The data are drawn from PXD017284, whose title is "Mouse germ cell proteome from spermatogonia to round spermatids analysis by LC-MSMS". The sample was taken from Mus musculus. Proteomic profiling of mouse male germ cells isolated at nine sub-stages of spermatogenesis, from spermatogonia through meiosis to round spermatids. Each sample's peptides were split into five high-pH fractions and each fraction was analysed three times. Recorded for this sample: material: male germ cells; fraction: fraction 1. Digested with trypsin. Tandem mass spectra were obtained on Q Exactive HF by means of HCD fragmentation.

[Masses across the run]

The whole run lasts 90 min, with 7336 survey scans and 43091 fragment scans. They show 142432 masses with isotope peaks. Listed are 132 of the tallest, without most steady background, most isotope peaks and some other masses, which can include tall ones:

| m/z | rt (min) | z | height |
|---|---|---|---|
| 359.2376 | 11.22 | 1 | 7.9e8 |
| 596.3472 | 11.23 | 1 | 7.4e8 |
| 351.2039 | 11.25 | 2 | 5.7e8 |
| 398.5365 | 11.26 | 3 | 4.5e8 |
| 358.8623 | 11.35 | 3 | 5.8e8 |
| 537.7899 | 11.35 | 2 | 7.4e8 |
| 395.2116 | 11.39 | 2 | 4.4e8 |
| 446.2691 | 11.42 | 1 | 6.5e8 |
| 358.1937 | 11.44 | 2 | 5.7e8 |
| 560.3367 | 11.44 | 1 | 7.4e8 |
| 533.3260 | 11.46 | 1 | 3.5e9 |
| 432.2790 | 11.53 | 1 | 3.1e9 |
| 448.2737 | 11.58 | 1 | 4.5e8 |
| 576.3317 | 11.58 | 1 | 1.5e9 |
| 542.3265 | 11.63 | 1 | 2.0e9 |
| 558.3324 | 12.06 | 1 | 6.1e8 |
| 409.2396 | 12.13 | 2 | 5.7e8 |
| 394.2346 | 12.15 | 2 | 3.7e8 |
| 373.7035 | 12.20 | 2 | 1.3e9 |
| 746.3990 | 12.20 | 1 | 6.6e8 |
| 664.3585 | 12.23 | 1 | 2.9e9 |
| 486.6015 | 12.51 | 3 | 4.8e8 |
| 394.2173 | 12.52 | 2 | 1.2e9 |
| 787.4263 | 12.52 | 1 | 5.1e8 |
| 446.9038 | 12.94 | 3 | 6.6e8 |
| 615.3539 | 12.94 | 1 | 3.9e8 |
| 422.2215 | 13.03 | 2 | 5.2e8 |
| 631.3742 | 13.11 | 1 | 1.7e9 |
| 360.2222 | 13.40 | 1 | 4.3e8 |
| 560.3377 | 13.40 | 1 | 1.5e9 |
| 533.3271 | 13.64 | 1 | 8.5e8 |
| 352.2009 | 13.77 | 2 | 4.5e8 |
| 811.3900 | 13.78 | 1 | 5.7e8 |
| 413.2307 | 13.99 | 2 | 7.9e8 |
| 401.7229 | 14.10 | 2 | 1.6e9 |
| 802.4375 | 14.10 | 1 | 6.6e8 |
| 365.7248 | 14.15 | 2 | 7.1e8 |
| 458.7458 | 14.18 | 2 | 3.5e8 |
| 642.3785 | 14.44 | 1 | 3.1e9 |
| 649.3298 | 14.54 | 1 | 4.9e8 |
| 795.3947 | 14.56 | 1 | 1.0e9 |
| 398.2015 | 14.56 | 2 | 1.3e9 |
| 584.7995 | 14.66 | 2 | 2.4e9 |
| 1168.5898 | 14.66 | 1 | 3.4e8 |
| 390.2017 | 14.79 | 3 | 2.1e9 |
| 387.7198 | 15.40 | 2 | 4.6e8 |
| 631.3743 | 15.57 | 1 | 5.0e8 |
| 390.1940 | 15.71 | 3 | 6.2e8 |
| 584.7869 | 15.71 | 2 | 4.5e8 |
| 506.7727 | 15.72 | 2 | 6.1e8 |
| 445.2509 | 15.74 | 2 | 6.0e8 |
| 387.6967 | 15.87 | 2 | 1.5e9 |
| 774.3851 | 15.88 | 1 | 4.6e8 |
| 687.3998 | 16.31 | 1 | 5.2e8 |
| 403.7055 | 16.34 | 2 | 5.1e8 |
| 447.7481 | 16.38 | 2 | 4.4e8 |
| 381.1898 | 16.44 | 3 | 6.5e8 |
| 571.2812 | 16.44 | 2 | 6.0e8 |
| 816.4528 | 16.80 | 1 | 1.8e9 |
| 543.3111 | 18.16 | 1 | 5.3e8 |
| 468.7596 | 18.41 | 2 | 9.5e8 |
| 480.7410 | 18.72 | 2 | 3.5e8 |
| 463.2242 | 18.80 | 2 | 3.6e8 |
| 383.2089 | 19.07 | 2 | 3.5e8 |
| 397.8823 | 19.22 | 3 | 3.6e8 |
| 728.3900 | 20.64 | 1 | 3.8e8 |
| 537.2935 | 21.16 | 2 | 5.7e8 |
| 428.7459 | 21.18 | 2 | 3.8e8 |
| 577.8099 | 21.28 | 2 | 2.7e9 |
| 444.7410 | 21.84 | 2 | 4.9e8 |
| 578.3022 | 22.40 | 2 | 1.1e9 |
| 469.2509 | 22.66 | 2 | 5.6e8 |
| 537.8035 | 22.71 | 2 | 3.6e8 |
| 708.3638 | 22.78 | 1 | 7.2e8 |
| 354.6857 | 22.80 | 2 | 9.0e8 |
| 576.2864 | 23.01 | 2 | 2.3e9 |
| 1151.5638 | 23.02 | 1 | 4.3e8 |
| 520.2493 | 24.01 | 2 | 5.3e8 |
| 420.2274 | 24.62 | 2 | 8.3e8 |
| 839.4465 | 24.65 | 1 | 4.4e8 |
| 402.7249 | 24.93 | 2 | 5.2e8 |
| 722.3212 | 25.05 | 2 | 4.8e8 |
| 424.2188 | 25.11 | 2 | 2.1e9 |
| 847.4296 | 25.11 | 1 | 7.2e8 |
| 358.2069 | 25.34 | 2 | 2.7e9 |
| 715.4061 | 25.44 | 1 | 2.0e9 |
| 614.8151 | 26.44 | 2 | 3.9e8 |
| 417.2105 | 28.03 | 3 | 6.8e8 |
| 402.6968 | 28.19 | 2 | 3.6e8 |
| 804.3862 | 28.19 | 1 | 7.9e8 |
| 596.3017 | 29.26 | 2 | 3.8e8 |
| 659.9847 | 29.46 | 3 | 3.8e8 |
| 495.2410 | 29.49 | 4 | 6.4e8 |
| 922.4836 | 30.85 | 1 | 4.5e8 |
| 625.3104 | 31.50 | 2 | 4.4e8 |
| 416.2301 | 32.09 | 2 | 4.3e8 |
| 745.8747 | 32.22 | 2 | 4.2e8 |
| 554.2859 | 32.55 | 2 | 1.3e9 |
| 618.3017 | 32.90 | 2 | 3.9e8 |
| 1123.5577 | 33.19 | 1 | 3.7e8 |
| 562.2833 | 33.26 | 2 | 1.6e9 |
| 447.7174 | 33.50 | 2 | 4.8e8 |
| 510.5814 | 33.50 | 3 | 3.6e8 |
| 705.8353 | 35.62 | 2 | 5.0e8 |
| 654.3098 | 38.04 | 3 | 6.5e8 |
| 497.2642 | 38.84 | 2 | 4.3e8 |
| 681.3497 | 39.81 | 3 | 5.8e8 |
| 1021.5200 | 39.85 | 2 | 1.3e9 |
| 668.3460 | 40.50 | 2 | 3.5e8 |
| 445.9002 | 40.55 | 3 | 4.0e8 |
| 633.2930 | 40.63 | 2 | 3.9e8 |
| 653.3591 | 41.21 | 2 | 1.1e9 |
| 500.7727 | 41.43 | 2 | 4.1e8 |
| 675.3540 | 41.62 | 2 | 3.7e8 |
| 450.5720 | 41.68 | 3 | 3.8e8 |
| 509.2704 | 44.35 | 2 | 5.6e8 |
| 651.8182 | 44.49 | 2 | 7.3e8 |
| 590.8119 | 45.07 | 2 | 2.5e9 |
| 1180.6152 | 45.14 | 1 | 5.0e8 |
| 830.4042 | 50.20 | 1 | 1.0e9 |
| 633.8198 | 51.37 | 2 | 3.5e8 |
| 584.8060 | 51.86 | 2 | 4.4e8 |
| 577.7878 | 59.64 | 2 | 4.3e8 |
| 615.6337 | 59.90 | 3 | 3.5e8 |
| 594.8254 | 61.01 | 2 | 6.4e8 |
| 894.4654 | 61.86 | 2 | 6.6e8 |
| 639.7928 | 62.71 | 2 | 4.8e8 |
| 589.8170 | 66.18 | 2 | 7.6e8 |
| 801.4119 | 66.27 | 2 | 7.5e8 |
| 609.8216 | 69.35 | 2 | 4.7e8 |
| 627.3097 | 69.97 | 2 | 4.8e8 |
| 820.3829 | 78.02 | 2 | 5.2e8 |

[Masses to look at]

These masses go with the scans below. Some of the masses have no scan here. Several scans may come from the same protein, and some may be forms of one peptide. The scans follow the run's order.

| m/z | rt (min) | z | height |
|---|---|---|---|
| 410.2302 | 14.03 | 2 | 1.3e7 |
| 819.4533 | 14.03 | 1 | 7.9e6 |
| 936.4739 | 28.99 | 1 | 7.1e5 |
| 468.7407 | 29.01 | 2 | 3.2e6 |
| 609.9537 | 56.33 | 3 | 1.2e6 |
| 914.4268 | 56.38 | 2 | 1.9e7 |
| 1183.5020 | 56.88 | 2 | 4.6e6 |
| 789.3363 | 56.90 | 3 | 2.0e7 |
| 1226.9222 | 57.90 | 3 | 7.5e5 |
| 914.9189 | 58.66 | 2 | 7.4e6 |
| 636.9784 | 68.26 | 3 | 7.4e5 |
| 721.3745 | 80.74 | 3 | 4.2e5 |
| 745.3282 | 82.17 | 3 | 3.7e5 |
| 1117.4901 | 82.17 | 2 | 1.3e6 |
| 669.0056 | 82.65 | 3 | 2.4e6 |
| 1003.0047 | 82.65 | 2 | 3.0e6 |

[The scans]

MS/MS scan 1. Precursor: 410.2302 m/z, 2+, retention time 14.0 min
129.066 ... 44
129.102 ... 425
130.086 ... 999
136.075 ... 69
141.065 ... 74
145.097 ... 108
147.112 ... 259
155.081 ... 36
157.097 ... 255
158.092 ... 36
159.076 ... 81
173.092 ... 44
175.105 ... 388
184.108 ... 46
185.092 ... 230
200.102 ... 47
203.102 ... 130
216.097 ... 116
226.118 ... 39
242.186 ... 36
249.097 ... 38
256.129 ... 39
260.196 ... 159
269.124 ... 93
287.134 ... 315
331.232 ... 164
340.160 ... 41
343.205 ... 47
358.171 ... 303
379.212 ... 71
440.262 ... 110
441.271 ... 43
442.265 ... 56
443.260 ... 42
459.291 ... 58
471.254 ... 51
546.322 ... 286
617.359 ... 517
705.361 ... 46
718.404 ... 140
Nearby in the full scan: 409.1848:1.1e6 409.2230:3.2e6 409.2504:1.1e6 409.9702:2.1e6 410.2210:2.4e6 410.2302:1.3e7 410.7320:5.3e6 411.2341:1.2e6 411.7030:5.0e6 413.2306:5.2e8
Likeliest peptide: TTASQALK (99%)
Ion assignments: 147.112: y1; 260.196: y2; 331.232: y3; 459.291: y4; 546.322: y5; 617.359: y6; 718.404: y7; 203.102: b2; 129.102: y1-H2O; 130.086: y1-NH3; 242.186: y2-H2O; 442.265: y4-NH3; 185.092: b2-H2O; 256.129: b3-H2O; 175.105: a2; 141.065: int(AS-H2O); 145.097: int(TA-CO); 155.081: int(TA-H2O); 159.076: int(AS); 173.092: int(TA); 200.102: int(QA); 216.097: int(SQ); 269.124: int(ASQ-H2O); 287.134: int(ASQ); 358.171: int(ASQA)

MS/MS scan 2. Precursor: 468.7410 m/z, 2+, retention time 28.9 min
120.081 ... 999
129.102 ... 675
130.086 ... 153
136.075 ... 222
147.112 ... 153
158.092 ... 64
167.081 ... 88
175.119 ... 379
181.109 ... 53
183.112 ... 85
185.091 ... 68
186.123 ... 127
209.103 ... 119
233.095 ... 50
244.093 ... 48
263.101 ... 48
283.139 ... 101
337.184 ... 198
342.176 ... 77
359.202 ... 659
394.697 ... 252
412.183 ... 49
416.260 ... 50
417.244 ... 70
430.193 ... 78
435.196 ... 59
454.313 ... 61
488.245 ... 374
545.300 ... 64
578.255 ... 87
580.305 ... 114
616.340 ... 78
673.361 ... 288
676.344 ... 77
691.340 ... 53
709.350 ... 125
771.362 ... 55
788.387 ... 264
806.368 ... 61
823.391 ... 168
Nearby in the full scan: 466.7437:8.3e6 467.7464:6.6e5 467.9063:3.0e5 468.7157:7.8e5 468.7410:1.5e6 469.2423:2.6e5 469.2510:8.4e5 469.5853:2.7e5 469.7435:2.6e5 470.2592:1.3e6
Likeliest peptide: INEYLER (99%)
Ion assignments: 175.119: y1; 417.244: y3; 580.305: y4; 709.350: y5; 823.391: y6; 158.092: y1-NH3; 691.340: y5-H2O; 806.368: y6-NH3; 136.075: immonium Y

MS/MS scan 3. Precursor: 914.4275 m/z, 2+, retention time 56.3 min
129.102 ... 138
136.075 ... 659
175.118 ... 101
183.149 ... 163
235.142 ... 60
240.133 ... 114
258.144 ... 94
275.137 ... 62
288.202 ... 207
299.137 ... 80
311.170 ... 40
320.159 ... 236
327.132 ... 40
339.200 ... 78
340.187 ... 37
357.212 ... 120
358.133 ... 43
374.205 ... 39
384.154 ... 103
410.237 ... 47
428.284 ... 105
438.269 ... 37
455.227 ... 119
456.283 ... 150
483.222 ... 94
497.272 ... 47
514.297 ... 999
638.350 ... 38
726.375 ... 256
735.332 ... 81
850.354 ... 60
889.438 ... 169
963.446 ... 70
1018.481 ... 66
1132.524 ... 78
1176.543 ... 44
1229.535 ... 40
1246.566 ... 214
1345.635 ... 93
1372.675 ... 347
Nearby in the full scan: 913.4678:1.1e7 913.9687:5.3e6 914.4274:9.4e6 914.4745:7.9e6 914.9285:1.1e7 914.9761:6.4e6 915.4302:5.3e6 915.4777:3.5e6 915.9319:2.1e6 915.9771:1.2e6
Likeliest peptide: VGYYVNNEYPDPELR (99%)
Ion assignments: 175.118: y1; 288.202: y2; 514.297: y4; 726.375: y6; 889.438: y7; 1018.481: y8; 1132.524: y9; 1246.566: y10; 1345.635: y11; 320.159: b3; 483.222: b4; 497.272: y4-NH3; 1229.535: y10-NH3; 129.102: a2; 455.227: a4; 299.137: int(YY-CO); 327.132: int(YY); 340.187: int(PEL); 358.133: int(NNE); 384.154: int(GYY); 136.075: immonium Y

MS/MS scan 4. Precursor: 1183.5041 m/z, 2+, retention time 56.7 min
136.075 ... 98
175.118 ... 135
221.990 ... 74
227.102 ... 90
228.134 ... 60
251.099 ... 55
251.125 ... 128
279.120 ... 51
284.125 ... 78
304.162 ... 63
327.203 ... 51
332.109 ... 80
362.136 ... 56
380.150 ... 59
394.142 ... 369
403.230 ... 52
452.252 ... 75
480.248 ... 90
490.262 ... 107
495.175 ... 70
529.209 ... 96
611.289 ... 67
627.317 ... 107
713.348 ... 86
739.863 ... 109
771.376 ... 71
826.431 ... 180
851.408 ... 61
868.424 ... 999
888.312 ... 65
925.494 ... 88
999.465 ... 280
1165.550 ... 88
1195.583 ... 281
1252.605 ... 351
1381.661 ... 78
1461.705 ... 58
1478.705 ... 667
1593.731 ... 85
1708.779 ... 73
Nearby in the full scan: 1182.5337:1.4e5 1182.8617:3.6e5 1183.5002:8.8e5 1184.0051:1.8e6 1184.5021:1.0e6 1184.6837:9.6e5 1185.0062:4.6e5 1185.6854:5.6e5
Likeliest peptide: MFDYTDDPEGPVMPGSHSVER (99%)
Ion assignments: 175.118: y1; 304.162: y2; 403.230: y3; 490.262: y4; 627.317: y5; 771.376: y7; 868.424: y8; 999.465: y9; 1195.583: y11; 1252.605: y12; 1381.661: y13; 1478.705: y14; 739.863: y14++; 1593.731: y15; 1708.779: y16; 279.120: b2; 394.142: b3; 888.312: b7; 851.408: y8-NH3; 1461.705: y14-NH3; 251.125: a2; 227.102: int(PE); 284.125: int(PEG); 332.109: int(TDD); 480.248: int(PEGPV); 495.175: int(DYTD); 611.289: int(PEGPVM); 136.075: immonium Y

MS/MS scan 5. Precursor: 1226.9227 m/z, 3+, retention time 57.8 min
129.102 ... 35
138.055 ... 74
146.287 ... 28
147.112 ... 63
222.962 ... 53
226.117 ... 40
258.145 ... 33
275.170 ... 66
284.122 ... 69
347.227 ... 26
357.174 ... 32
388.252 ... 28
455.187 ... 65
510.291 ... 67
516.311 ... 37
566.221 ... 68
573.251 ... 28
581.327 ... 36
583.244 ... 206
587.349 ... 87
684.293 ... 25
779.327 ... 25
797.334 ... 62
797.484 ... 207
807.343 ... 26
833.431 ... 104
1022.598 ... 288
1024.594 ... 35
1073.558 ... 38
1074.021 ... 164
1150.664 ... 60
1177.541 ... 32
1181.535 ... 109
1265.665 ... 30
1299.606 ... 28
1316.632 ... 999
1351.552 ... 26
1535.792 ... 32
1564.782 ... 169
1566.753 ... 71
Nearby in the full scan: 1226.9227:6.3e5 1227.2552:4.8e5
Likeliest peptide: THVPM(ox)LQ(deam)VWTADKPHPQEEYLDC(cam)LWAQIQK (20%); else THVPM(ox)LQVWTADKPHPQ(deam)EEYLDC(cam)LWAQIQK (20%); else THVPM(ox)LQVWTADKPHPQEEYLDC(cam)LWAQIQK as its M+1 isotope (15%); else none of these (45%)
Ion assignments (top candidate): 147.112: y1; 275.170: y2; 388.252: y3; 516.311: y4; 587.349: y5; 1566.753: y12; 129.102: y1-H2O; 258.145: y2-NH3

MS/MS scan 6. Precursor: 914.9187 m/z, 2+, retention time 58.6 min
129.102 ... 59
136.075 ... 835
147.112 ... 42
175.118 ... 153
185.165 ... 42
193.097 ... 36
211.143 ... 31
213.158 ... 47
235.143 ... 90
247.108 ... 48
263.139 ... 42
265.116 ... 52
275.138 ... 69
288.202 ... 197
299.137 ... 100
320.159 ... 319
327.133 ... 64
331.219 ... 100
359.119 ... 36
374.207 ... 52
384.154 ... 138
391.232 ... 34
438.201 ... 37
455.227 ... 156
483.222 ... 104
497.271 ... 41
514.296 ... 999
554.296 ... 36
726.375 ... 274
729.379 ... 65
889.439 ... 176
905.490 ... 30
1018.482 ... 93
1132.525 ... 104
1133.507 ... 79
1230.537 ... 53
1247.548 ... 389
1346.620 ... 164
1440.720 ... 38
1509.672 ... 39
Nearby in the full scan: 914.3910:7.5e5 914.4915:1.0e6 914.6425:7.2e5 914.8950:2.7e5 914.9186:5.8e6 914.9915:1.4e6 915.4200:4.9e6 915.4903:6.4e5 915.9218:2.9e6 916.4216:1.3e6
Relative to scan 3, this peptide measures about 0.98 Da heavier. The peaks in common include that scan's b3, b4, y1, y2, y4, y6, y7 and y8. Shifted by that mass: scan 3's y9 to 1133.507, y10 to 1247.548, y11 to 1346.620.
Likeliest peptide: VGYYVNN(deam)EYPDPELR (65%); else VGYYVN(deam)NEYPDPELR (35%)
Ion assignments (top candidate): 175.118: y1; 288.202: y2; 514.296: y4; 726.375: y6; 889.439: y7; 1018.482: y8; 1133.507: y9; 1247.548: y10; 1346.620: y11; 1509.672: y12; 320.159: b3; 483.222: b4; 497.271: y4-NH3; 129.102: a2; 455.227: a4; 235.143: int(YV-CO); 263.139: int(YV); 299.137: int(YY-CO); 327.133: int(YY); 359.119: int(NN(deam)E); 384.154: int(GYY); 136.075: immonium Y

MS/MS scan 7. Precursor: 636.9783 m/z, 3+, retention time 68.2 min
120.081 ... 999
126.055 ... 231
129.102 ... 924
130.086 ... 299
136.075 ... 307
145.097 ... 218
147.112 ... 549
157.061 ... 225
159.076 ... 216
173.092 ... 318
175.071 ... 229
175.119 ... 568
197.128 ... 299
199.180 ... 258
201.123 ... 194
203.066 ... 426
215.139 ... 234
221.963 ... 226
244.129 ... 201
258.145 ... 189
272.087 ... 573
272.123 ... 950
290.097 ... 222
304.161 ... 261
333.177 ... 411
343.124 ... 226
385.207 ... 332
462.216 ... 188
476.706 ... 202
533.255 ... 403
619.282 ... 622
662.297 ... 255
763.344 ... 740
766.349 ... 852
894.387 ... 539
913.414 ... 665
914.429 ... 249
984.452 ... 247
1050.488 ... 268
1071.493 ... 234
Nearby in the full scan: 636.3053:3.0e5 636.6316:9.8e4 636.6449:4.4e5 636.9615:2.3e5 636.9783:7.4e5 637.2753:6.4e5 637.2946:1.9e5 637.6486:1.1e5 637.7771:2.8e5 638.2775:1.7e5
Likeliest peptide: GDVLITASTGVMTEAEGEK as its M+1 isotope (99%)
Ion assignments: 147.112: y1; 333.177: y3; 462.216: y4; 533.255: y5; 662.297: y6; 763.344: y7; 894.387: y8; 272.123: b3; 385.207: b4; 129.102: y1-H2O; 130.086: y1-NH3; 258.145: y2-H2O; 244.129: a3

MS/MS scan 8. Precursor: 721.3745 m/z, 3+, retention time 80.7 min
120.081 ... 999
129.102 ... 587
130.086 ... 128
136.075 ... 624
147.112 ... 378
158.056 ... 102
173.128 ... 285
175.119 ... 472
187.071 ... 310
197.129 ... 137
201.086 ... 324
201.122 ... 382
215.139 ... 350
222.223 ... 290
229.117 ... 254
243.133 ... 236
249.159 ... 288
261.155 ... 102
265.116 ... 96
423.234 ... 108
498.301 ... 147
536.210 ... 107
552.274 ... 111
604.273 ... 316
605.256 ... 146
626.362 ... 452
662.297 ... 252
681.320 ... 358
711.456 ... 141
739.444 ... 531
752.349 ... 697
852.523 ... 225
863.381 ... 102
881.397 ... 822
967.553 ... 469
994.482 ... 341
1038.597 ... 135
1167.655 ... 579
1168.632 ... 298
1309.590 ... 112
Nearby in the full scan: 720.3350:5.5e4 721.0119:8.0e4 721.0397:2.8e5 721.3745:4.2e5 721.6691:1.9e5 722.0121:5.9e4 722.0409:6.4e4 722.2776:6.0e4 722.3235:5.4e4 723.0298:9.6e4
Likeliest peptide: RLVEQLLDAEIEAEEFTR as its M+1 isotope (99%)
Ion assignments: 175.119: y1; 423.234: y3; 552.274: y4; 681.320: y5; 752.349: y6; 881.397: y7; 994.482: y8; 1309.590: y11; 498.301: b4; 626.362: b5; 739.444: b6; 852.523: b7; 967.553: b8; 1038.597: b9; 1167.655: b10; 863.381: y7-H2O; 187.071: int(DA); 201.086: int(AE); 201.122: int(VE-CO); 215.139: int(EI-CO); 229.117: int(VE); 243.133: int(EI); 120.081: immonium F

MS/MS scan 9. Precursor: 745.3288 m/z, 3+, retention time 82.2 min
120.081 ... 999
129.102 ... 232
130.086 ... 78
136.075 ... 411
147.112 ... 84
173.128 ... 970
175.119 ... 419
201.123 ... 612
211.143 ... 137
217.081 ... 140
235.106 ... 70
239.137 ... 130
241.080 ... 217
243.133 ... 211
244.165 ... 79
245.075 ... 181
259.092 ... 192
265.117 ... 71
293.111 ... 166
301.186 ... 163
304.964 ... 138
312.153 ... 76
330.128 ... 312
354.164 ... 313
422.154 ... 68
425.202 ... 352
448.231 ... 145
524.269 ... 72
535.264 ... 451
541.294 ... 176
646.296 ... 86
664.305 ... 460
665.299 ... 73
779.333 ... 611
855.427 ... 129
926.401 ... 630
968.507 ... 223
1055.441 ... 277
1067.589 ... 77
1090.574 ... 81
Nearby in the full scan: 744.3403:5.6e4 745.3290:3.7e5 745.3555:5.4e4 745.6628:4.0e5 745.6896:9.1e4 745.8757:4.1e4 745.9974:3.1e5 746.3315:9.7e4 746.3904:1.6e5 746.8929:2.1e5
Likeliest peptide: SIISEYEEDLEFDESC(cam)LR (90%)
Ion assignments: 175.119: y1; 448.231: y3; 535.264: y4; 664.305: y5; 779.333: y6; 926.401: y7; 1055.441: y8; 201.123: b2; 646.296: y5-H2O; 173.128: a2; 217.081: int(SE); 241.080: int(EE-H2O); 243.133: int(LE); 245.075: int(ED); 259.092: int(EE); 265.117: int(EY-CO); 293.111: int(EY); 422.154: int(EYE); 120.081: immonium F; 136.075: immonium Y

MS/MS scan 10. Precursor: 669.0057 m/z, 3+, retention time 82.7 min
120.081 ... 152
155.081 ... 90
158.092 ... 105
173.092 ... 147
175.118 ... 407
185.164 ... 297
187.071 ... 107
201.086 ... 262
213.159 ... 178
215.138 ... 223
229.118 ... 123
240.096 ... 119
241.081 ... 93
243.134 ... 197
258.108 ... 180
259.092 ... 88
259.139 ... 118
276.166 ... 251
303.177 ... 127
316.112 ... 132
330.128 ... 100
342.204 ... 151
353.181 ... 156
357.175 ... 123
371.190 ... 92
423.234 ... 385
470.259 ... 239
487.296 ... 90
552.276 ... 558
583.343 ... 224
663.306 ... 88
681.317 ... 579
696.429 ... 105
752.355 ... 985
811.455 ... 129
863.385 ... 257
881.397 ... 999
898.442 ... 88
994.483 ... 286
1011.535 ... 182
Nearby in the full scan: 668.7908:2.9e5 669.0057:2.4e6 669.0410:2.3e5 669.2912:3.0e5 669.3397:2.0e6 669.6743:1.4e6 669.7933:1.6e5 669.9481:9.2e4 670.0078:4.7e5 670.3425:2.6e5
Likeliest peptide: LVEQLLDAEIEAEEFTR (99%)
Ion assignments: 175.118: y1; 276.166: y2; 423.234: y3; 552.276: y4; 681.317: y5; 752.355: y6; 881.397: y7; 994.483: y8; 213.159: b2; 342.204: b3; 470.259: b4; 583.343: b5; 696.429: b6; 811.455: b7; 1011.535: b9; 158.092: y1-NH3; 259.139: y2-NH3; 663.306: y5-H2O; 863.385: y7-H2O; 185.164: a2; 173.092: int(AE-CO); 187.071: int(DA); 201.086: int(AE); 215.138: int(EI-CO); 229.118: int(VE); 240.096: int(EQ-H2O); 241.081: int(EE-H2O); 243.134: int(EI); 258.108: int(EQ); 259.092: int(EE); 316.112: int(DAE); 330.128: int(EAE); 353.181: int(EQL-H2O); 357.175: int(VEQ); 371.190: int(EQL); 120.081: immonium F

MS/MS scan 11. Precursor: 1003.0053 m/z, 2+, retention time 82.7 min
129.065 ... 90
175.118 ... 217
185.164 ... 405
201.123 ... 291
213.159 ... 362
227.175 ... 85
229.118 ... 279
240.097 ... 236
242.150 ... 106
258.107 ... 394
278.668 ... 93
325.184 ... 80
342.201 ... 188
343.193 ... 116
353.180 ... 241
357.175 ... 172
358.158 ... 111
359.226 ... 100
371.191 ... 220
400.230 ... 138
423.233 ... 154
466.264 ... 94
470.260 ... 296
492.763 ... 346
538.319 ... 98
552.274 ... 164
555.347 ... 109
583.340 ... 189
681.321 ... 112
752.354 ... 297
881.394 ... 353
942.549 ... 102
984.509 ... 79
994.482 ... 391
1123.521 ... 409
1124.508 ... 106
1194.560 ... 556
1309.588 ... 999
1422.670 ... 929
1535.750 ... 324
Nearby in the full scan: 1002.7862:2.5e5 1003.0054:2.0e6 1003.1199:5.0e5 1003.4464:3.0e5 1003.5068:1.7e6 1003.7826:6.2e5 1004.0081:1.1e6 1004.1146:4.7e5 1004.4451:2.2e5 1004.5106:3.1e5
The same neutral mass as scan 10, at another charge and at about the same time. Recurring here: that scan's b5, y1, y3, y4, y5, y6, y7 and y8.
Likeliest peptide: LVEQLLDAEIEAEEFTR (99%)
Ion assignments: 175.118: y1; 423.233: y3; 552.274: y4; 681.321: y5; 752.354: y6; 881.394: y7; 994.482: y8; 1123.521: y9; 1194.560: y10; 1309.588: y11; 1422.670: y12; 1535.750: y13; 213.159: b2; 342.201: b3; 470.260: b4; 583.340: b5; 185.164: a2; 555.347: a5; 201.123: int(VE-CO); 227.175: int(LL); 229.118: int(VE); 240.097: int(EQ-H2O); 242.150: int(QL); 258.107: int(EQ); 353.180: int(EQL-H2O); 357.175: int(VEQ); 371.191: int(EQL)

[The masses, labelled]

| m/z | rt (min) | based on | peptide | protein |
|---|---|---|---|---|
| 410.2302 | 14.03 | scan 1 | TTASQALK | Cdk7 |
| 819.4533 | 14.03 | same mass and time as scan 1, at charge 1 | TTASQALK | Cdk7 |
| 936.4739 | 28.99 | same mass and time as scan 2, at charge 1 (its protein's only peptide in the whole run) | INEYLER | Capn7 (rests on one peptide) |
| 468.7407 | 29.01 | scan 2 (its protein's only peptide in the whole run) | INEYLER | Capn7 (rests on one peptide) |
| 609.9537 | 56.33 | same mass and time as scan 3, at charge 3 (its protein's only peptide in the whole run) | VGYYVNNEYPDPELR | Asf1b (rests on one peptide) |
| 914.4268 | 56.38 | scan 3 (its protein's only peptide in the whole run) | VGYYVNNEYPDPELR | Asf1b (rests on one peptide) |
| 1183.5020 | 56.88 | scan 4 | MFDYTDDPEGPVMPGSHSVER | Ncbp1 |
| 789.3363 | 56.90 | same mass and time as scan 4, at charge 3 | MFDYTDDPEGPVMPGSHSVER | Ncbp1 |
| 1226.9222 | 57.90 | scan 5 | THVPM(ox)LQ(deam)VWTADKPHPQEEYLDC(cam)LWAQIQK (only a guess) | Ncbp1, if the peptide is right |
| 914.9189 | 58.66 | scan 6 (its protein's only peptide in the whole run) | VGYYVNN(deam)EYPDPELR (site uncertain) | Asf1b (rests on one peptide) |
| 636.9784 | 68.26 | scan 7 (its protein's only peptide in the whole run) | GDVLITASTGVMTEAEGEK as its M+1 isotope | Capn7 (rests on one peptide) |
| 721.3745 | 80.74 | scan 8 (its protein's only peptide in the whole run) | RLVEQLLDAEIEAEEFTR as its M+1 isotope | Taf4b (rests on one peptide) |
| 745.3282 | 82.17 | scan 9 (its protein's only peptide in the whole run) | SIISEYEEDLEFDESC(cam)LR | Rpain (rests on one peptide) |
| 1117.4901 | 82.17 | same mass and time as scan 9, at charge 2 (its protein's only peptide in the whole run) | SIISEYEEDLEFDESC(cam)LR | Rpain (rests on one peptide) |
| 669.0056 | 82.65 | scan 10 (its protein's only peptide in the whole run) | LVEQLLDAEIEAEEFTR | Taf4b (rests on one peptide) |
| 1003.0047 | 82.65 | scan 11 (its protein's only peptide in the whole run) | LVEQLLDAEIEAEEFTR | Taf4b (rests on one peptide) |

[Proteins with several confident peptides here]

- Scans 2 and 7: 2 peptides of Calpain-7 (Capn7, Q9R1S8). These scans cover residues 57-63 and 433-451 of its 813 residues.
- Scans 8, 10 and 11: 2 peptides of Transcription initiation factor TFIID subunit 4B (Taf4b, G5E8Z2). These scans cover residues 287-304 of its 850 residues.